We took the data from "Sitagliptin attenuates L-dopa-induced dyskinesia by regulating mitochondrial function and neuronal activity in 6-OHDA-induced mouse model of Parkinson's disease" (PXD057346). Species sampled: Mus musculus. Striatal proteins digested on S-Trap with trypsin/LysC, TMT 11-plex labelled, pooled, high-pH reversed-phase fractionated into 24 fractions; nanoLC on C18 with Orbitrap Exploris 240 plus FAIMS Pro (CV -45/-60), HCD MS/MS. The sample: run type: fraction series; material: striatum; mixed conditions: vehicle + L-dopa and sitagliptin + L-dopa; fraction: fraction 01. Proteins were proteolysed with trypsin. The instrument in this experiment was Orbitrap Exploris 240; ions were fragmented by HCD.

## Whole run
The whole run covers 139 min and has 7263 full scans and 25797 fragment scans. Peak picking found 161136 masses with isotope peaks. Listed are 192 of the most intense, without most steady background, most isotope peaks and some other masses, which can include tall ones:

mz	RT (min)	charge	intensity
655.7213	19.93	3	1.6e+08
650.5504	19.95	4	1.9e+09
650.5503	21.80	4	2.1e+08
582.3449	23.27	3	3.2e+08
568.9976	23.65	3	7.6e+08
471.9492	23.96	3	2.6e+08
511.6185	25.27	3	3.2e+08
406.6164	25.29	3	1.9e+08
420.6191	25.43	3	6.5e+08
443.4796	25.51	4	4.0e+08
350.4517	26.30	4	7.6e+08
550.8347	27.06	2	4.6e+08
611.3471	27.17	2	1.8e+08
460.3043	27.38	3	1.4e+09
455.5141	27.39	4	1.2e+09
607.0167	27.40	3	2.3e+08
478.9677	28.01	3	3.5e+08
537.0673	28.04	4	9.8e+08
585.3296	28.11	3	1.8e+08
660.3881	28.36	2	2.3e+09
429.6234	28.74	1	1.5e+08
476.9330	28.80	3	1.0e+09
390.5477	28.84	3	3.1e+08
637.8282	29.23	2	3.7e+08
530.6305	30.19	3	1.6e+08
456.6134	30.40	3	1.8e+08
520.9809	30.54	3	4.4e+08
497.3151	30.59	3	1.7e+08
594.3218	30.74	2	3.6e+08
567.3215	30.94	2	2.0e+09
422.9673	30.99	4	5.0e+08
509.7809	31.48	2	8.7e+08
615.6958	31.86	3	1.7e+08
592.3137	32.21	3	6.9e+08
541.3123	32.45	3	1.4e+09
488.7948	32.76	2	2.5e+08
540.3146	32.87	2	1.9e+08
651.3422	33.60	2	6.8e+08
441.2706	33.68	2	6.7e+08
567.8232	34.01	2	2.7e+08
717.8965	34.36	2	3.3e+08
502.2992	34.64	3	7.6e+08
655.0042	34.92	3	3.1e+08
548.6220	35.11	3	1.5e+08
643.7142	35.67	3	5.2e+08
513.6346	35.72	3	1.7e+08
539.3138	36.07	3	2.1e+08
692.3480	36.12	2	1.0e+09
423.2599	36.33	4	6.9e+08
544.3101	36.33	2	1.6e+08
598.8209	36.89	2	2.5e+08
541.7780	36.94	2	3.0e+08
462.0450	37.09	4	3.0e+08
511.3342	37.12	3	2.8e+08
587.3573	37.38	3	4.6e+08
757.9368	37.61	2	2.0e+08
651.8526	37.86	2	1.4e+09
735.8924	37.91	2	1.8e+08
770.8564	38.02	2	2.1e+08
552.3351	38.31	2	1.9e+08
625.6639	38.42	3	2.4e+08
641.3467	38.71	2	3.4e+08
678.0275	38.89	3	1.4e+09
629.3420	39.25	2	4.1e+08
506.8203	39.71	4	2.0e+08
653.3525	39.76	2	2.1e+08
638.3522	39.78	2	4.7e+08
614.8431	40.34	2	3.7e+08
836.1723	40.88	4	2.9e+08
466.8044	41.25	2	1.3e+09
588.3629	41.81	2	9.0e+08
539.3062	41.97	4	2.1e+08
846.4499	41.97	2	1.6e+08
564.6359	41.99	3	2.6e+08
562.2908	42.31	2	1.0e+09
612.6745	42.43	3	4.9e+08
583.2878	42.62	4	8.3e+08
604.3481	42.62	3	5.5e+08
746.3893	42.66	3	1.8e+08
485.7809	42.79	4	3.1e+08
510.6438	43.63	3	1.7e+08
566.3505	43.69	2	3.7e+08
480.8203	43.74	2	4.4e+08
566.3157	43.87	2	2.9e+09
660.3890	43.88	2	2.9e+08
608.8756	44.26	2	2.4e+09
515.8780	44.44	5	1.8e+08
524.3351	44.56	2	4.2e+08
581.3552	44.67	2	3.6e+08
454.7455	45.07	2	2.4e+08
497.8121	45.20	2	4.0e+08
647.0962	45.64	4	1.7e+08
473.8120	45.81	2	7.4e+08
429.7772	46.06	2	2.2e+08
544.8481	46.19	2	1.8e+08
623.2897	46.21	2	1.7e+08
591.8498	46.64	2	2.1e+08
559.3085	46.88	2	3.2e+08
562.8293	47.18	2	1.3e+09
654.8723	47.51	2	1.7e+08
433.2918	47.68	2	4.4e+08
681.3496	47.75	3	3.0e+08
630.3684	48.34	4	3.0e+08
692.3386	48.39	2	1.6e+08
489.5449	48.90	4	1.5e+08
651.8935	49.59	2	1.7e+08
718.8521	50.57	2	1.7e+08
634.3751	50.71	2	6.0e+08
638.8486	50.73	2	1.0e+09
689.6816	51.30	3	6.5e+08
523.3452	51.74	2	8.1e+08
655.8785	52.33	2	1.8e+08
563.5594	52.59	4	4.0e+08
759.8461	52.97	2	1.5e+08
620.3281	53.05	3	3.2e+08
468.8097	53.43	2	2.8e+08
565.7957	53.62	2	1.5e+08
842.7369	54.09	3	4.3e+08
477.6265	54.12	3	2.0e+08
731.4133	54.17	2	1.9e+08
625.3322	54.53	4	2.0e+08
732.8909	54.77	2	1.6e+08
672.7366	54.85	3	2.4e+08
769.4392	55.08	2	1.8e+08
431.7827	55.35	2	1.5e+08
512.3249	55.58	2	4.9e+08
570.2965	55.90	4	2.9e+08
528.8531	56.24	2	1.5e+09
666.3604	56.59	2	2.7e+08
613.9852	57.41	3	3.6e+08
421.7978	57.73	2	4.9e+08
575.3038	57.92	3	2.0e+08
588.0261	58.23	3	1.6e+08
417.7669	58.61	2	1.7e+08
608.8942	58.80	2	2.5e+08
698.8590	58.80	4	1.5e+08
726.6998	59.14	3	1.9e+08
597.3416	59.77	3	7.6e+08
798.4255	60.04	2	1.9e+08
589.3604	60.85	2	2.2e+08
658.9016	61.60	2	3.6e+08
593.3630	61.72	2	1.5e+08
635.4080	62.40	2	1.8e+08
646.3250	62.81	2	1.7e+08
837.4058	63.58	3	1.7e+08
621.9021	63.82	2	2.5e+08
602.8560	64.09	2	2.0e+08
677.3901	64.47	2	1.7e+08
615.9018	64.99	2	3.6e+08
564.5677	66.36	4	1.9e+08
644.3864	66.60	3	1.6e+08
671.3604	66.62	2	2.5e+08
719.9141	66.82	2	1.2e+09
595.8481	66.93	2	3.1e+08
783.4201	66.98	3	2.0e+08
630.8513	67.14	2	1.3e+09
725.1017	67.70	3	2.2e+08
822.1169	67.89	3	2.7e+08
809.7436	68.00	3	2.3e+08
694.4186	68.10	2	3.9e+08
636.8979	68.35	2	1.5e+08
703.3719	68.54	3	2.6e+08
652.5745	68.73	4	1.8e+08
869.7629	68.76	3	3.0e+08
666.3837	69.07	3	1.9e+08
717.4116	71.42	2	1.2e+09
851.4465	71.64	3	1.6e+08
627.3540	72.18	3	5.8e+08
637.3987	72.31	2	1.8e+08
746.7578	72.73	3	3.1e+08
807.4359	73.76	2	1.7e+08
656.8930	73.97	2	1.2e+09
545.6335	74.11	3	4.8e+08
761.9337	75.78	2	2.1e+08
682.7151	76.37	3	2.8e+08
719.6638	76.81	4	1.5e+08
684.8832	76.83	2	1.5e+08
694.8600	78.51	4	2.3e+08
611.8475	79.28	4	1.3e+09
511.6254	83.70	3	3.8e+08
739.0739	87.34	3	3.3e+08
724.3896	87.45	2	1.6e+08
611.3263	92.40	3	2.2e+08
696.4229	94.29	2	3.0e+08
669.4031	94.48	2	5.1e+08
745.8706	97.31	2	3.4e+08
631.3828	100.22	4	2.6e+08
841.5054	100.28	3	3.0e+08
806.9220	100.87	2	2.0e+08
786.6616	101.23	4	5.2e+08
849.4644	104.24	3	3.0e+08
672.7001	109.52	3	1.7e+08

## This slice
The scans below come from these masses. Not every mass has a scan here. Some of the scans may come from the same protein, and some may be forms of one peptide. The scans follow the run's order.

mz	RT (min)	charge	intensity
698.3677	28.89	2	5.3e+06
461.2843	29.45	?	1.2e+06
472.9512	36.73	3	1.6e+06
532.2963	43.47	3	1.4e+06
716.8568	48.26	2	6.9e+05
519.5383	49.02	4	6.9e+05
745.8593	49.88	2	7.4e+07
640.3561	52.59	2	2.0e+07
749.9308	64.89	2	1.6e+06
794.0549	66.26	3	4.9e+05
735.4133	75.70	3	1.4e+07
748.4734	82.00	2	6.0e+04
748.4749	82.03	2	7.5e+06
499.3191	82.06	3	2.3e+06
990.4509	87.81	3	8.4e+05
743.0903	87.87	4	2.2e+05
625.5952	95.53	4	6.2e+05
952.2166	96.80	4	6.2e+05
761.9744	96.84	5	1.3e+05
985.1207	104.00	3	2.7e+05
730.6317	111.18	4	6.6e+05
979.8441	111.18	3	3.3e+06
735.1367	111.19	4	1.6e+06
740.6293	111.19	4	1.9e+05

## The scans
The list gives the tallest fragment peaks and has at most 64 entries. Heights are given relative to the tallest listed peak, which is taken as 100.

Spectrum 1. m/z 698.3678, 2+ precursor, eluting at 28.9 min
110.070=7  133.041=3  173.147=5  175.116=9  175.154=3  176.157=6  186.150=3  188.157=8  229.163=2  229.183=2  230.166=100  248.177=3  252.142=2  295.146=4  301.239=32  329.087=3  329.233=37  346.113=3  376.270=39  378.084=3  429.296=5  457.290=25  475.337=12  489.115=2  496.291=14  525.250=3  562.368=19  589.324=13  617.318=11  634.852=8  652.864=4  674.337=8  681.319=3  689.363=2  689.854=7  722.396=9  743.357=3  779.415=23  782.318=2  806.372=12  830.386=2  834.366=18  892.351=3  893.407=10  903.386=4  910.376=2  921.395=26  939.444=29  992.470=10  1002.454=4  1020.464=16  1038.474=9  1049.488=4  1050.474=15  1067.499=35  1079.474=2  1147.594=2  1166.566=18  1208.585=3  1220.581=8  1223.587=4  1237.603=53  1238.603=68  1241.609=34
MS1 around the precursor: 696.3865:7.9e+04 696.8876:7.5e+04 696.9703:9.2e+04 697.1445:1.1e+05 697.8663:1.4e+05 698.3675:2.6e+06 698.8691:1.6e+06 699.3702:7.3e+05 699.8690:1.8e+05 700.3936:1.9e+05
Suggested sequence: [TMT6plex]-VQC[Carbamidomethyl]GC[Carbamidomethyl]SVK[TMT6plex]
Match probability: 99%
Alternatives: nothing close
Interpreted peaks:
- 133.041: imm. C(cam)
- 230.166: whole tag
- 301.239: a1
- 329.233: b1
- 346.113: int QC[Carbamidomethyl]G
- 376.270: y1
- 378.084: int C[Carbamidomethyl]GC[Carbamidomethyl]
- 429.296: a2
- 457.290: b2
- 475.337: y2
- 525.250: y7-H2O(2+)
- 562.368: y3
- 589.324: a3
- 617.318: b3
- 674.337: b4
- 689.363: precursor-H2O(2+)
- 689.854: precursor-NH3(2+)
- 722.396: y4
- 779.415: y5
- 806.372: a5
- 834.366: b5
- 893.407: a6
- 903.386: b6-H2O
- 921.395: b6
- 939.444: y6
- 992.470: a7
- 1002.454: b7-H2O
- 1020.464: b7
- 1049.488: y7-H2O
- 1050.474: y7-NH3
- 1067.499: y7

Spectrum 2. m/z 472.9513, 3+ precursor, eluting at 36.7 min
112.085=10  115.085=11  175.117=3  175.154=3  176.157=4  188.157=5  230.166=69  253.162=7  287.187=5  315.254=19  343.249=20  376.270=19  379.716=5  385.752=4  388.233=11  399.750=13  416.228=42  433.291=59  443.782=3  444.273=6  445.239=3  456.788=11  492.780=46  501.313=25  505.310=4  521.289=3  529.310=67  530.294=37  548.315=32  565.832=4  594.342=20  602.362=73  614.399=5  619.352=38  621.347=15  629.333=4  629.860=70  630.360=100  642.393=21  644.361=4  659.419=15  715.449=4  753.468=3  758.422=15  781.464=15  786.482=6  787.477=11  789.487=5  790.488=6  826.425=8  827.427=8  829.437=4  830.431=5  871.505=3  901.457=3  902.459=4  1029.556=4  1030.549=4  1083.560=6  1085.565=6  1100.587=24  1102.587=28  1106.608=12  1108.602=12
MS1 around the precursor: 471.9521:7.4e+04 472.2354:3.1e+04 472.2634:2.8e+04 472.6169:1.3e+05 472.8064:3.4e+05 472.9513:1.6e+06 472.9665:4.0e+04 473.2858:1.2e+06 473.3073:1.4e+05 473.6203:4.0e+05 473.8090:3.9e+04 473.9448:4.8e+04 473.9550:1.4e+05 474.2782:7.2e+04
Suggested sequence: [TMT6plex]-GELLRADGK[TMT6plex]
Match probability: 99%
Alternatives: nothing close
Interpreted peaks:
- 112.085: imm. R-NH3
- 230.166: whole tag
- 287.187: b1
- 376.270: y1
- 379.716: y5-NH3(2+)
- 388.233: y5(2+)
- 399.750: b5(2+)
- 416.228: b2
- 433.291: y2
- 492.780: b7(2+)
- 501.313: y7(2+)
- 521.289: b8(2+)
- 529.310: b3
- 548.315: y3
- 565.832: y8(2+)
- 614.399: a4
- 619.352: y4
- 642.393: b4
- 758.422: y5-NH3
- 781.464: b5-NH3
- 871.505: y6-NH3

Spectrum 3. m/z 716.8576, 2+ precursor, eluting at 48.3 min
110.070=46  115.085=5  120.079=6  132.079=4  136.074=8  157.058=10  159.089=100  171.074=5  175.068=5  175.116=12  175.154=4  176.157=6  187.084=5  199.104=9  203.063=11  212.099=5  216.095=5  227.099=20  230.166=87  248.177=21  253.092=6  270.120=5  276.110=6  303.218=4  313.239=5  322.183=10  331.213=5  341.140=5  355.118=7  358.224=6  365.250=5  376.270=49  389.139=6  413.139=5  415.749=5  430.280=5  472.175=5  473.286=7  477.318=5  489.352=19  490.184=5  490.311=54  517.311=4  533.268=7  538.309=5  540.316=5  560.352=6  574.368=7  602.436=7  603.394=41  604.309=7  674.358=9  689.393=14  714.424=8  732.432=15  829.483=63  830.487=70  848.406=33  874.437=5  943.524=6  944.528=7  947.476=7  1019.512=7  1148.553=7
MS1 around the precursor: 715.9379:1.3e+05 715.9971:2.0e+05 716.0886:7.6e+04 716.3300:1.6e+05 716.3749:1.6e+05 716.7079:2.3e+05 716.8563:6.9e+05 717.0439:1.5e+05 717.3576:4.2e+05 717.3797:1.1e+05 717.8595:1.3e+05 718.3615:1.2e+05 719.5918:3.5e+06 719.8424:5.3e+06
Suggested sequence: SDWTNPEINK[TMT6plex]
Match probability: 99%
Alternatives: nothing close
Interpreted peaks:
- 159.089: imm. W
- 175.068: a2
- 203.063: b2
- 230.166: whole tag
- 341.140: int NPE
- 376.270: y1
- 389.139: b3
- 472.175: b4-H2O
- 473.286: y2-NH3
- 490.184: b4
- 490.311: y2
- 603.394: y3
- 714.424: y4-H2O
- 732.432: y4
- 829.483: y5
- 943.524: y6

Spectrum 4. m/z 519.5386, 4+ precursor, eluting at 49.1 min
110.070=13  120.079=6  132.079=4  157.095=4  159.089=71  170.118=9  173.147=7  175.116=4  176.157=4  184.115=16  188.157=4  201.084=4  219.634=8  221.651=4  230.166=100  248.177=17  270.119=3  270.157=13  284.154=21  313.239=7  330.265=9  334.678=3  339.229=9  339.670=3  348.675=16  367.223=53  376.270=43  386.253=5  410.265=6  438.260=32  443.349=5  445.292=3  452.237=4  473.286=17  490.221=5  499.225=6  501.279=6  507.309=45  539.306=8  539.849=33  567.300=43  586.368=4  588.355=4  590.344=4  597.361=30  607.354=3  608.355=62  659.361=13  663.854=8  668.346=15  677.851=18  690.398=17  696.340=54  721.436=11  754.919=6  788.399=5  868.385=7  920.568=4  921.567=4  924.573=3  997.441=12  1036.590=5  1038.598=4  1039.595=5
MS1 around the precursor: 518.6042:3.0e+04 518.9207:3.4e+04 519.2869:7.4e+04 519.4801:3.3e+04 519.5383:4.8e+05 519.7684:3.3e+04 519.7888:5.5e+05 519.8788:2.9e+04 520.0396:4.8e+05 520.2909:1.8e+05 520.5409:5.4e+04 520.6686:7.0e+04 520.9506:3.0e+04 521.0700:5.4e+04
Suggested sequence: [TMT6plex]-HAEEWDK[TMT6plex]ITMK[TMT6plex]
Match probability: 99%
Alternatives: nothing close
Interpreted peaks:
- 110.070: imm. H
- 159.089: imm. W
- 184.115: b1(2+)
- 201.084: int AE
- 219.634: b2(2+)
- 230.166: whole tag
- 284.154: b3(2+)
- 339.229: a1
- 339.670: b4-H2O(2+)
- 348.675: b4(2+)
- 367.223: b1
- 376.270: y1
- 410.265: a2
- 438.260: b2
- 445.292: int DK[TMT6plex]-CO
- 452.237: b7(3+)
- 473.286: int DK[TMT6plex]
- 490.221: b6-H2O(2+)
- 499.225: b6(2+)
- 507.309: y2
- 539.306: a3
- 539.849: y5(2+)
- 567.300: b3
- 586.368: int DK[TMT6plex]I
- 588.355: y6-H2O(2+)
- 590.344: y3-H2O
- 597.361: y6(2+)
- 608.355: y3
- 659.361: int WDK[TMT6plex]
- 668.346: a4
- 677.851: b7(2+)
- 690.398: y7(2+)
- 696.340: b4
- 721.436: y4
- 754.919: y8(2+)
- 788.399: int EWDK[TMT6plex]
- 997.441: b6

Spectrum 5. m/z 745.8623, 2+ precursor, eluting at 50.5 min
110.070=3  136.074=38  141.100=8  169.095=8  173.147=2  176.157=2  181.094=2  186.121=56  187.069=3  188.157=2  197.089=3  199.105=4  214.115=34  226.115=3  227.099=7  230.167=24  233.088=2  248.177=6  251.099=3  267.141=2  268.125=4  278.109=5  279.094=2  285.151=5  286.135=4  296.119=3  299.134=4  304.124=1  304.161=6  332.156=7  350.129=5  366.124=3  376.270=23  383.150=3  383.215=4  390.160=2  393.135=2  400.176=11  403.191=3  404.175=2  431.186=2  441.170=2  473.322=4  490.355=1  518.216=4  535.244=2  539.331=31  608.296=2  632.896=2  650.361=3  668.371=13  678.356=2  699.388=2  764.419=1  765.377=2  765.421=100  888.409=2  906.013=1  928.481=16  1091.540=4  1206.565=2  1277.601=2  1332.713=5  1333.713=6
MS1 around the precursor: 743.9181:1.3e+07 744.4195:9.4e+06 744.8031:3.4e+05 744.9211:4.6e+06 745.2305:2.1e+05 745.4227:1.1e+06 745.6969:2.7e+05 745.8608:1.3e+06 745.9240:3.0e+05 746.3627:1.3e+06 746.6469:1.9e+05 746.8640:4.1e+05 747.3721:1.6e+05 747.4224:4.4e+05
Suggested sequence: NVADYYPEYK[TMT6plex]
Match probability: 99%
Alternatives: nothing close
Interpreted peaks:
- 136.074: imm. Y
- 186.121: a2
- 187.069: int AD
- 197.089: b2-NH3
- 199.105: int PE-CO
- 214.115: b2
- 227.099: int PE
- 230.167: whole tag
- 251.099: int DY-CO
- 267.141: b3-H2O
- 268.125: b3-NH3
- 279.094: int DY
- 285.151: b3
- 286.135: int VAD
- 350.129: int ADY
- 376.270: y1
- 383.150: b4-NH3
- 390.160: int YPE
- 400.176: b4
- 539.331: y2
- 650.361: y3-H2O
- 668.371: y3
- 765.421: y4
- 928.481: y5
- 1091.540: y6
- 1206.565: y7
- 1277.601: y8

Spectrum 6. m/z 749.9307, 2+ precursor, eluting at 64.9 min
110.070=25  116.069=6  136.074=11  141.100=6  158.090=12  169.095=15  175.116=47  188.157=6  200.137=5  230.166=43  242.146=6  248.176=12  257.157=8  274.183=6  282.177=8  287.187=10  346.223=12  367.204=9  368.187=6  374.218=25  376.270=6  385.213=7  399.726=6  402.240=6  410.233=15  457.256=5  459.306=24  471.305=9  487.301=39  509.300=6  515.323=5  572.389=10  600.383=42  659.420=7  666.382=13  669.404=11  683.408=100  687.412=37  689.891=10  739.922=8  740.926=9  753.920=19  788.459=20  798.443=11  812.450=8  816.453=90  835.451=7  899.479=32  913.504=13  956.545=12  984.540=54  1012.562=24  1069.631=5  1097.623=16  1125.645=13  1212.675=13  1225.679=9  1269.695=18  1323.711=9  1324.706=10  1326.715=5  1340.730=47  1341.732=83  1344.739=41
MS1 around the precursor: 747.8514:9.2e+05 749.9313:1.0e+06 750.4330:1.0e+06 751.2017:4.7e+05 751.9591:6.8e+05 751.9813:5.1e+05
Suggested sequence: [TMT6plex]-GSLLSEPAIQVR
Match probability: 99%
Alternatives: nothing close
Interpreted peaks:
- 141.100: int PA-CO
- 158.090: y1-NH3
- 169.095: int PA
- 175.116: y1
- 230.166: whole tag
- 242.146: int IQ
- 257.157: y2-NH3
- 274.183: y2
- 282.177: int PAI
- 287.187: b1
- 346.223: a2
- 374.218: b2
- 385.213: y3-NH3
- 402.240: y3
- 410.233: int PAIQ
- 459.306: a3
- 487.301: b3
- 509.300: int PAIQV
- 515.323: y4
- 572.389: a4
- 600.383: b4
- 659.420: a5
- 666.382: y6-NH3
- 669.404: b5-H2O
- 683.408: y6
- 687.412: b5
- 740.926: precursor-H2O(2+)
- 788.459: a6
- 798.443: b6-H2O
- 812.450: y7
- 816.453: b6
- 899.479: y8
- 913.504: b7
- 956.545: a8
- 984.540: b8
- 1012.562: y9
- 1069.631: a9
- 1097.623: b9
- 1125.645: y10
- 1212.675: y11
- 1225.679: b10

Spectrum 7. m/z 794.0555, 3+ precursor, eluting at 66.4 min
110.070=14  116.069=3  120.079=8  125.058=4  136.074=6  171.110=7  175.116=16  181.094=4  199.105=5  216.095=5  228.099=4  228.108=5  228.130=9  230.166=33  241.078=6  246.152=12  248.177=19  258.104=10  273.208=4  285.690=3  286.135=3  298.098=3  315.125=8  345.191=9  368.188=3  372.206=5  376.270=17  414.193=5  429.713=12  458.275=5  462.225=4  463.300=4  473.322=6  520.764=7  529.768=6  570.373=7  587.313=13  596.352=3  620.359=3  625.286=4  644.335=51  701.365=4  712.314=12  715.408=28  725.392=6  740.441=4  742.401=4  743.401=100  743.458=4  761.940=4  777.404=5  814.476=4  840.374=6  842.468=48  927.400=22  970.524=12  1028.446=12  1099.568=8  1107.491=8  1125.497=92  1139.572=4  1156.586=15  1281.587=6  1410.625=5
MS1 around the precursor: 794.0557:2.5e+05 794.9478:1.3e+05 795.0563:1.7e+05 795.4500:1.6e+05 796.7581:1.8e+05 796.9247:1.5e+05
Suggested sequence: [TMT6plex]-DIEGVVQEGVPTSQSYSEAR
Match probability: 99%
Alternatives: nothing close
Interpreted peaks:
- 136.074: imm. Y
- 171.110: int PT-CO
- 175.116: y1
- 181.094: int PT-H2O
- 199.105: int PT
- 216.095: int SQ
- 228.130: int VQ
- 230.166: whole tag
- 246.152: y2
- 258.104: int QE
- 286.135: int EGV
- 315.125: int QEG
- 345.191: b1
- 414.193: int VQEG
- 458.275: b2
- 462.225: y4
- 587.313: b3
- 625.286: y5
- 644.335: b4
- 712.314: y6
- 715.408: a5
- 725.392: b5-H2O
- 743.401: b5
- 814.476: a6
- 840.374: y7
- 842.468: b6
- 927.400: y8
- 970.524: b7
- 1028.446: y9
- 1099.568: b8
- 1107.491: y10-H2O
- 1125.497: y10
- 1156.586: b9
- 1281.587: y12
- 1410.625: y13

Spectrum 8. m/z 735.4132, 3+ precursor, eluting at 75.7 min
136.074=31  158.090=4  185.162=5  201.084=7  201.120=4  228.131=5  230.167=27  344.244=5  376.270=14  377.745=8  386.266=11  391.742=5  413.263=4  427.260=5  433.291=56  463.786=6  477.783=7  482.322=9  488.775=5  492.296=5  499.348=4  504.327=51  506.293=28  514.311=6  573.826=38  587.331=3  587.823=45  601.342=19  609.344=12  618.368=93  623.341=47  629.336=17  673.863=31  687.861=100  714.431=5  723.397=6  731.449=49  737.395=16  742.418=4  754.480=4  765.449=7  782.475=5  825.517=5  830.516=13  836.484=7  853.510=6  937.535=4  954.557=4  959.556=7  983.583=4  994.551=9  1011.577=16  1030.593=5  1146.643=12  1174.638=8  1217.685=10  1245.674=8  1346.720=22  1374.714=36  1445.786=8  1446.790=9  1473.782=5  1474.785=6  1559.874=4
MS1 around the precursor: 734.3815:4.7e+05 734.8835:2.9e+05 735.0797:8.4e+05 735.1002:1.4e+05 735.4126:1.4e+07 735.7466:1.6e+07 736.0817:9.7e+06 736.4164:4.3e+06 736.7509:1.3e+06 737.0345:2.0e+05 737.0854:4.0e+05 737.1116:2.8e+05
Suggested sequence: [TMT6plex]-RLPWATGYAEVINAGK[TMT6plex]
Match probability: 99%
Alternatives: nothing close
Interpreted peaks:
- 136.074: imm. Y
- 201.084: int AE
- 228.131: int IN
- 230.167: whole tag
- 376.270: y1
- 386.266: b1
- 391.742: b4(2+)
- 427.260: b5(2+)
- 433.291: y2
- 477.783: b6(2+)
- 482.322: b2-NH3
- 499.348: b2
- 504.327: y3
- 506.293: b7(2+)
- 587.823: b8(2+)
- 601.342: y4-NH3
- 618.368: y4
- 623.341: b9(2+)
- 687.861: b10(2+)
- 714.431: y5-NH3
- 731.449: y5
- 737.395: b11(2+)
- 754.480: a4
- 765.449: b4-NH3
- 782.475: b4
- 825.517: a5
- 830.516: y6
- 836.484: b5-NH3
- 853.510: b5
- 937.535: b6-NH3
- 954.557: b6
- 959.556: y7
- 983.583: a7
- 994.551: b7-NH3
- 1011.577: b7
- 1030.593: y8
- 1146.643: a8
- 1174.638: b8
- 1217.685: a9
- 1245.674: b9
- 1346.720: a10
- 1374.714: b10
- 1445.786: a11
- 1446.790: a11 isotope
- 1473.782: b11
- 1474.785: b11 isotope

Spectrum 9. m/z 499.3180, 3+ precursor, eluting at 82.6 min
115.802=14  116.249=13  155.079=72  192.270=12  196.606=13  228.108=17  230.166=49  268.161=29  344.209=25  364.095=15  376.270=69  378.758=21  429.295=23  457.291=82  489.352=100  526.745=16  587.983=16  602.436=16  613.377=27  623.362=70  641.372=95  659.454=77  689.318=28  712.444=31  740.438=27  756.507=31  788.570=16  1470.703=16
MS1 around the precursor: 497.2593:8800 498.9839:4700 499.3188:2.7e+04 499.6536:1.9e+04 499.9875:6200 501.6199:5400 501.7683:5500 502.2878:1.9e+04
Suggested sequence: [TMT6plex]-NLPSVPGLLK[TMT6plex]
Match probability: 99%
Alternatives: nothing close
Interpreted peaks:
- 155.079: int PG
- 230.166: whole tag
- 268.161: int PGL
- 344.209: b1
- 376.270: y1
- 378.758: y5(2+)
- 429.295: a2
- 457.291: b2
- 489.352: y2
- 602.436: y3
- 613.377: a4
- 623.362: b4-H2O
- 641.372: b4
- 659.454: y4
- 712.444: a5
- 740.438: b5
- 756.507: y5

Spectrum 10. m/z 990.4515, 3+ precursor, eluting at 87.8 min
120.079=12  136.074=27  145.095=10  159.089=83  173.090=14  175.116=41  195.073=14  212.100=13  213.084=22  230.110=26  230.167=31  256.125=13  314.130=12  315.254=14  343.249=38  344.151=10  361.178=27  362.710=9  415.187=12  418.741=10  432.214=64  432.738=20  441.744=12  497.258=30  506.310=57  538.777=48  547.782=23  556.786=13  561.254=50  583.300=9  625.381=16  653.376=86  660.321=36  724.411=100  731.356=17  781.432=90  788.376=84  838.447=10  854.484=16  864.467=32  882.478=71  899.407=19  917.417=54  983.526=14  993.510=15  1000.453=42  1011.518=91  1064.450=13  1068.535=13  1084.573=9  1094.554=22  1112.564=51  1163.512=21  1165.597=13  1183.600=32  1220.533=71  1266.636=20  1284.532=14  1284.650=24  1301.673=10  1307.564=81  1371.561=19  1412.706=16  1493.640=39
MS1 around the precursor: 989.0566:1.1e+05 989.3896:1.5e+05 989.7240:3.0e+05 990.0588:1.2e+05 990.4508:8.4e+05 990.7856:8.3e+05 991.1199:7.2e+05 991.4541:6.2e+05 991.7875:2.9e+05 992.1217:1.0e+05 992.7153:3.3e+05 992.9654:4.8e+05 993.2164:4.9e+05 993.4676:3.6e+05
Suggested sequence: [TMT6plex]-IYFAGTETATQWSGYM[Oxidation]EGAVEAGER
Match probability: 99%
Alternatives: nothing close
Interpreted peaks:
- 120.079: imm. F
- 136.074: imm. Y
- 145.095: int TA-CO
- 159.089: imm. W
- 173.090: int TA
- 175.116: y1
- 212.100: int TQ-H2O
- 230.110: int TQ
- 230.167: whole tag
- 315.254: a1
- 343.249: b1
- 344.151: y3-NH3
- 361.178: y3
- 415.187: y4-NH3
- 432.214: y4
- 506.310: b2
- 561.254: y5
- 625.381: a3
- 653.376: b3
- 660.321: y6
- 724.411: b4
- 731.356: y7
- 781.432: b5
- 788.376: y8
- 854.484: a6
- 864.467: b6-H2O
- 882.478: b6
- 899.407: y9-H2O
- 917.417: y9
- 983.526: a7
- 993.510: b7-H2O
- 1000.453: y10-CH4SO
- 1011.518: b7
- 1064.450: y10
- 1084.573: a8
- 1094.554: b8-H2O
- 1112.564: b8
- 1163.512: y11-CH4SO
- 1165.597: b9-H2O
- 1183.600: b9
- 1220.533: y12-CH4SO
- 1266.636: b10-H2O
- 1284.532: y12
- 1284.650: b10
- 1307.564: y13-CH4SO
- 1371.561: y13
- 1412.706: b11
- 1493.640: y14-CH4SO

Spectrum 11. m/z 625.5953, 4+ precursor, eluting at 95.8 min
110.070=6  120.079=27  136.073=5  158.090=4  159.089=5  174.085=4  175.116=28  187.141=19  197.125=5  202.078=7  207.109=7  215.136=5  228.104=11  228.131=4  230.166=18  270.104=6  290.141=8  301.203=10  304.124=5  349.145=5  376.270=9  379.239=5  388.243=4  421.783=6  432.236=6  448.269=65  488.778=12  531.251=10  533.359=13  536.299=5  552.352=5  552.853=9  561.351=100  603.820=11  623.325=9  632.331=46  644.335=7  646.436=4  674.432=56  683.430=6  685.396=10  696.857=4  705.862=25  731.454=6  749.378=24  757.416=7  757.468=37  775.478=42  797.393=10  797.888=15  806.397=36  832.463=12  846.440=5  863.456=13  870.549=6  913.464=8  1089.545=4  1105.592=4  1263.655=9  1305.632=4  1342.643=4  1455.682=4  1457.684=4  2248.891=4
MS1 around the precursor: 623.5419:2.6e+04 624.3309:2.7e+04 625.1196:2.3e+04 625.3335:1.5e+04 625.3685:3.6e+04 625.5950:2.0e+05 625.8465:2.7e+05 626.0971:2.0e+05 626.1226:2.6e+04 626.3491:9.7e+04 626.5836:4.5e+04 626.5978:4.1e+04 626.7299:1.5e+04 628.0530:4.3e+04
Suggested sequence: [TMT6plex]-AFIITINSFGTELSK[TMT6plex]EDR
Match probability: 99%
Alternatives: nothing close
Interpreted peaks:
- 120.079: imm. F
- 158.090: y1-NH3
- 174.085: int NS-CO
- 175.116: y1
- 187.141: int IT-CO
- 197.125: int IT-H2O
- 202.078: int NS
- 215.136: int IT
- 228.131: int IN
- 230.166: whole tag
- 290.141: y2
- 301.203: b1
- 349.145: int NSF
- 432.236: y5(2+)
- 448.269: b2
- 488.778: y6(2+)
- 533.359: a3
- 561.351: b3
- 603.820: y8(2+)
- 623.325: y9-H2O(2+)
- 632.331: y9(2+)
- 646.436: a4
- 674.432: b4
- 696.857: y10-H2O(2+)
- 705.862: y10(2+)
- 749.378: y11(2+)
- 757.468: b5-H2O
- 775.478: b5
- 797.393: y12-H2O(2+)
- 797.888: y12-NH3(2+)
- 806.397: y12(2+)
- 846.440: y5-NH3
- 870.549: b6-H2O
- 913.464: y14(2+)
- 1105.592: y7
- 1263.655: y9

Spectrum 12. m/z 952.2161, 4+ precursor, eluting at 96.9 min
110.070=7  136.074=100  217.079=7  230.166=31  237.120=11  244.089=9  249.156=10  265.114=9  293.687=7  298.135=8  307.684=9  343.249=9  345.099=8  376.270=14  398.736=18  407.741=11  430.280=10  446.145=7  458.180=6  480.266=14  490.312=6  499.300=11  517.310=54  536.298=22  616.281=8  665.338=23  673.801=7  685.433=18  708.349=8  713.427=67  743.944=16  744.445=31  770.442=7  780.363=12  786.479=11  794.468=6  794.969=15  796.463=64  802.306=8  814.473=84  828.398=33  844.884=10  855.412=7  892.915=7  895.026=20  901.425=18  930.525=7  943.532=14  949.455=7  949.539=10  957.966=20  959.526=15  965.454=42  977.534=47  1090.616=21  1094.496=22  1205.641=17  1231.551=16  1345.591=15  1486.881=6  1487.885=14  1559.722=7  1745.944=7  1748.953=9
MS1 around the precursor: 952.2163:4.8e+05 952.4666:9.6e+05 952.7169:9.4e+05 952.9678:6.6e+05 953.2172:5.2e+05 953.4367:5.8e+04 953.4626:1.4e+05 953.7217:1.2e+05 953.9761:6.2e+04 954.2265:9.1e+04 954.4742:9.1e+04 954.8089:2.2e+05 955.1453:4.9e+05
Suggested sequence: [TMT6plex]-LSSPVTYIDQTDDNIIIETLNHEHYEC[Carbamidomethyl]K[TMT6plex]
Match probability: 99%
Alternatives: nothing close
Interpreted peaks:
- 110.070: imm. H
- 136.074: imm. Y
- 217.079: int TD
- 230.166: whole tag
- 237.120: int TY-CO
- 244.089: int DQ
- 265.114: int TY
- 343.249: b1
- 345.099: int DDN
- 376.270: y1
- 430.280: b2
- 446.145: int TDDN
- 458.180: int DDNI
- 499.300: b3-H2O
- 517.310: b3
- 536.298: y2
- 616.281: y7(2+)
- 665.338: y3
- 685.433: a5
- 713.427: b5
- 780.363: y10(2+)
- 786.479: a6
- 796.463: b6-H2O
- 814.473: b6
- 828.398: y4
- 844.884: y11(2+)
- 892.915: y12-NH3(2+)
- 901.425: y12(2+)
- 949.455: y13-NH3(2+)
- 949.539: a7
- 957.966: y13(2+)
- 959.526: b7-H2O
- 965.454: y5
- 977.534: b7
- 1090.616: b8
- 1094.496: y6
- 1205.641: b9
- 1231.551: y7
- 1345.591: y8
- 1559.722: y10

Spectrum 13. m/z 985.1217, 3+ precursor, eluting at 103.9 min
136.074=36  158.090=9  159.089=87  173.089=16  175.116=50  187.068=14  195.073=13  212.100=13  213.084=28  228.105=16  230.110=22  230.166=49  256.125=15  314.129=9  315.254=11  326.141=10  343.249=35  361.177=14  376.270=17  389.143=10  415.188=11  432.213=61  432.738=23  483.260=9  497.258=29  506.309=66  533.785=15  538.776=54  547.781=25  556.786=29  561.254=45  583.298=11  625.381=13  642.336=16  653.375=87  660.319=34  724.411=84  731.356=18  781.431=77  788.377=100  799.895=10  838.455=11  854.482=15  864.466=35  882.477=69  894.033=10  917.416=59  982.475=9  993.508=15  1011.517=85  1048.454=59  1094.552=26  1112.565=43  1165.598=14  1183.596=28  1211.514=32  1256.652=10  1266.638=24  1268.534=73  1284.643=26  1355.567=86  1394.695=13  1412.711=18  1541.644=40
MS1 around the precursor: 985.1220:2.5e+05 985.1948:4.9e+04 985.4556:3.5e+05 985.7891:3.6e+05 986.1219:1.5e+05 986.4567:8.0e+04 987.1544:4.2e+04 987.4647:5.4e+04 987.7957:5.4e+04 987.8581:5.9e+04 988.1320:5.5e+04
Compared with scan 10, the neutral mass is about 15.99 Da lighter. Shared peaks include that scan's y1, y3, y4, y5, y6, y7, y8 and y9. Shifted by that mass: that scan's y10 to 1048.454, y12 to 1268.534, y13 to 1355.567.
Suggested sequence: [TMT6plex]-IYFAGTETATQWSGYMEGAVEAGER
Match probability: 99%
Alternatives: nothing close
Interpreted peaks:
- 136.074: imm. Y
- 158.090: y1-NH3
- 159.089: imm. W
- 173.089: int TA
- 175.116: y1
- 187.068: int EG
- 212.100: int TQ-H2O
- 230.110: int TQ
- 230.166: whole tag
- 315.254: a1
- 343.249: b1
- 361.177: y3
- 389.143: int MEGA
- 415.188: y4-NH3
- 432.213: y4
- 506.309: b2
- 561.254: y5
- 625.381: a3
- 653.375: b3
- 660.319: y6
- 724.411: b4
- 731.356: y7
- 781.431: b5
- 788.377: y8
- 854.482: a6
- 864.466: b6-H2O
- 882.477: b6
- 917.416: y9
- 993.508: b7-H2O
- 1011.517: b7
- 1048.454: y10
- 1094.552: b8-H2O
- 1112.565: b8
- 1165.598: b9-H2O
- 1183.596: b9
- 1211.514: y11
- 1256.652: a10
- 1266.638: b10-H2O
- 1268.534: y12
- 1284.643: b10
- 1355.567: y13
- 1394.695: b11-H2O
- 1412.711: b11
- 1541.644: y14

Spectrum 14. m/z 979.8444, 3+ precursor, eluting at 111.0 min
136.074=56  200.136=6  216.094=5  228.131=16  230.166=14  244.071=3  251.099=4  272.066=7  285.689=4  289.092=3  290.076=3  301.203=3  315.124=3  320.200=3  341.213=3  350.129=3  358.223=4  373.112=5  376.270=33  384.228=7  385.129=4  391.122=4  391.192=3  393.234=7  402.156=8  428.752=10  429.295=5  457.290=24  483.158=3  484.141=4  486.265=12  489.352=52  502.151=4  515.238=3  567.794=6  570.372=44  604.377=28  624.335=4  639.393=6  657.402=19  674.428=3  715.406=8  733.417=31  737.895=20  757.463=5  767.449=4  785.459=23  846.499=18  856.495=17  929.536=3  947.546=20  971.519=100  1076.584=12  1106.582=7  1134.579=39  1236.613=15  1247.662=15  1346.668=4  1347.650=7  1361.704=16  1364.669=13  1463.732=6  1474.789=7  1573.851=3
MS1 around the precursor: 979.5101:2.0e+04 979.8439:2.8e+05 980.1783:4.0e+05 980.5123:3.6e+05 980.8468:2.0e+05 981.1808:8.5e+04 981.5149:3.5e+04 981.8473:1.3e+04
Suggested sequence: [TMT6plex]-AGVLSQADYLNLVQC[Carbamidomethyl]ETLEDLK[TMT6plex]
Match probability: 99%
Alternatives: nothing close
Interpreted peaks:
- 136.074: imm. Y
- 200.136: int LN-CO
- 216.094: int SQ
- 228.131: int LN
- 230.166: whole tag
- 272.066: int C[Carbamidomethyl]E-H2O
- 289.092: int QC[Carbamidomethyl]
- 290.076: int C[Carbamidomethyl]E
- 301.203: b1
- 315.124: int QAD
- 341.213: int LNL
- 350.129: int ADY
- 358.223: b2
- 373.112: int C[Carbamidomethyl]ET-H2O
- 376.270: y1
- 391.122: int C[Carbamidomethyl]ET
- 391.192: int YLN
- 402.156: int SQAD
- 429.295: a3
- 457.290: b3
- 489.352: y2
- 570.372: b4
- 604.377: y3
- 639.393: b5-H2O
- 657.402: b5
- 715.406: y4-H2O
- 733.417: y4
- 757.463: a6
- 767.449: b6-H2O
- 785.459: b6
- 846.499: y5
- 856.495: b7
- 929.536: y6-H2O
- 947.546: y6
- 971.519: b8
- 1076.584: y7
- 1106.582: a9
- 1134.579: b9
- 1236.613: y8
- 1247.662: b10
- 1346.668: y9-H2O
- 1347.650: y9-NH3
- 1361.704: b11
- 1364.669: y9
- 1463.732: y10
- 1474.789: b12
- 1573.851: b13

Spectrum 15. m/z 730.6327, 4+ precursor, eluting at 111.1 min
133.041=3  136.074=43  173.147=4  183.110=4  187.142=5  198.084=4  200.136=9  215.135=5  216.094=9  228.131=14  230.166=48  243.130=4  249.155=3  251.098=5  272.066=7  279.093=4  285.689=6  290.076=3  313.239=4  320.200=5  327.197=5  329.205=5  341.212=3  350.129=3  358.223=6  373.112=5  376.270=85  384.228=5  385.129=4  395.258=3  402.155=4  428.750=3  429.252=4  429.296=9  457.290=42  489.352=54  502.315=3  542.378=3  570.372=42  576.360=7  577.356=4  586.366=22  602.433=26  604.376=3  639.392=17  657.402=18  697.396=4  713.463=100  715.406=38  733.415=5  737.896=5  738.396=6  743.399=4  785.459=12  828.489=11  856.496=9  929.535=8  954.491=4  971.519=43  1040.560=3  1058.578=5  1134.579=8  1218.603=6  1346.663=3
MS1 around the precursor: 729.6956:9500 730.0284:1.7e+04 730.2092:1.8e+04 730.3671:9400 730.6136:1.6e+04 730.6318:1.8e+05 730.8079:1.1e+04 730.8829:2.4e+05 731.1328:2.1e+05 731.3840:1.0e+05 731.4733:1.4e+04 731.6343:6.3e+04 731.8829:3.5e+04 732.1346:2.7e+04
Suggested sequence: no confident match

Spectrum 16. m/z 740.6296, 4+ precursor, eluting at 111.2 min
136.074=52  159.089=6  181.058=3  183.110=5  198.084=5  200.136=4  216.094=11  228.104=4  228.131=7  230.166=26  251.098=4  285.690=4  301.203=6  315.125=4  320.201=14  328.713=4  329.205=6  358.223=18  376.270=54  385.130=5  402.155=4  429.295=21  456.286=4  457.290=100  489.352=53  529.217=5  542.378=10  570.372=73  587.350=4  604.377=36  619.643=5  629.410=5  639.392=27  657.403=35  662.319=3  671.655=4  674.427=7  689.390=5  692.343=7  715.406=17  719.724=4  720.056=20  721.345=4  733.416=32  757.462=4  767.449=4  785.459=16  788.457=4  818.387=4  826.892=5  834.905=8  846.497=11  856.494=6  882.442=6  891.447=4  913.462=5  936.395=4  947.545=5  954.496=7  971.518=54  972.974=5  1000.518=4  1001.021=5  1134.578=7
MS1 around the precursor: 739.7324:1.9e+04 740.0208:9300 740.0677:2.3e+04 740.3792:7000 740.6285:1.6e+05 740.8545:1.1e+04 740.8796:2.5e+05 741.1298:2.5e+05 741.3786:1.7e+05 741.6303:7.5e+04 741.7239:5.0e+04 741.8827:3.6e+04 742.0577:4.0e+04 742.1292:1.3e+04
Relative to scan 14, this peptide measures about 21.98 Da heavier. Shared peaks include scan 14's b8, b9, y1, y2, y3, y4, y5 and y6.
Suggested sequence: [TMT6plex]-AGVLSQADYLNLVQC[Carbamidomethyl]ETLEDLK[TMT6plex] + a sodium ion in place of a proton (+21.982 Da) (site open)
Match probability: 90%
Alternatives: nothing close
Interpreted peaks:
- 136.074: imm. Y
- 198.084: int SQ-H2O
- 200.136: int LN-CO
- 216.094: int SQ
- 228.131: int LN
- 230.166: whole tag
- 301.203: b1
- 315.125: int QAD
- 358.223: b2
- 376.270: y1
- 402.155: int SQAD
- 429.295: a3
- 457.290: b3
- 489.352: y2
- 542.378: a4
- 570.372: b4
- 587.350: y3-NH3
- 604.377: y3
- 629.410: a5
- 639.392: b5-H2O
- 657.403: b5
- 715.406: y4-H2O
- 733.416: y4
- 757.462: a6
- 767.449: b6-H2O
- 785.459: b6
- 846.497: y5
- 856.494: b7
- 913.462: y13(2+)
- 947.545: y6
- 954.496: b8-NH3
- 971.518: b8
- 1134.578: b9

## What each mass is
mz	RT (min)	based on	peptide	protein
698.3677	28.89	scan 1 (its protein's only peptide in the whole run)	[TMT6plex]-VQC[Carbamidomethyl]GC[Carbamidomethyl]SVK[TMT6plex]	Gldc (rests on one peptide)
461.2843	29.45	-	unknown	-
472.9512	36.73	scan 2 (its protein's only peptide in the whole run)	[TMT6plex]-GELLRADGK[TMT6plex]	Atf7ip (rests on one peptide)
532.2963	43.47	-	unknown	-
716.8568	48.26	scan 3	SDWTNPEINK[TMT6plex]	Emc8
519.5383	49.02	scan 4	[TMT6plex]-HAEEWDK[TMT6plex]ITMK[TMT6plex]	Maoa
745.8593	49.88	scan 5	NVADYYPEYK[TMT6plex]	Atp6v0d1
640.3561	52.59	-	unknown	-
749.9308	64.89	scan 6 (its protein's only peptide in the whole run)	[TMT6plex]-GSLLSEPAIQVR	Kif13b (rests on one peptide)
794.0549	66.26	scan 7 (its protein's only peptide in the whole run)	[TMT6plex]-DIEGVVQEGVPTSQSYSEAR	Syne2 (rests on one peptide)
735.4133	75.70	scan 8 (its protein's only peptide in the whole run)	[TMT6plex]-RLPWATGYAEVINAGK[TMT6plex]	Ppm1h (rests on one peptide)
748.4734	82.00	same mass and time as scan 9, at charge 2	[TMT6plex]-NLPSVPGLLK[TMT6plex]	Maoa
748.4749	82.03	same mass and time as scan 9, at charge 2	[TMT6plex]-NLPSVPGLLK[TMT6plex]	Maoa
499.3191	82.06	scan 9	[TMT6plex]-NLPSVPGLLK[TMT6plex]	Maoa
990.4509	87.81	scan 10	[TMT6plex]-IYFAGTETATQWSGYM[Oxidation]EGAVEAGER	Maoa
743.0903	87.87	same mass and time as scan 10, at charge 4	[TMT6plex]-IYFAGTETATQWSGYM[Oxidation]EGAVEAGER	Maoa
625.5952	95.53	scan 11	[TMT6plex]-AFIITINSFGTELSK[TMT6plex]EDR	Atp6v0d1
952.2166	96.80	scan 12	[TMT6plex]-LSSPVTYIDQTDDNIIIETLNHEHYEC[Carbamidomethyl]K[TMT6plex]	Maoa
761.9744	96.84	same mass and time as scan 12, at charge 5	[TMT6plex]-LSSPVTYIDQTDDNIIIETLNHEHYEC[Carbamidomethyl]K[TMT6plex]	Maoa
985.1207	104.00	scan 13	[TMT6plex]-IYFAGTETATQWSGYMEGAVEAGER	Maoa
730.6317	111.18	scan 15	unknown	-
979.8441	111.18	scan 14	[TMT6plex]-AGVLSQADYLNLVQC[Carbamidomethyl]ETLEDLK[TMT6plex]	Atp6v0d1
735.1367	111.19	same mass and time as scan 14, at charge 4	[TMT6plex]-AGVLSQADYLNLVQC[Carbamidomethyl]ETLEDLK[TMT6plex]	Atp6v0d1
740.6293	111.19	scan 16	[TMT6plex]-AGVLSQADYLNLVQC[Carbamidomethyl]ETLEDLK[TMT6plex] + a sodium ion in place of a proton (+21.982 Da) (site open)	Atp6v0d1

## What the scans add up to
- Scans 4, 9, 10, 12 and 13: 4 peptides of Amine oxidase [flavin-containing] A (Maoa, Q64133). These scans cover residues 148-158, 240-267, 430-454 and 494-503 of its 526 residues.
- Scans 5, 11, 14 and 16: 3 peptides of V-type proton ATPase subunit d 1 (Atp6v0d1, P51863). These scans cover residues 25-46, 220-237 and 266-275 of its 351 residues.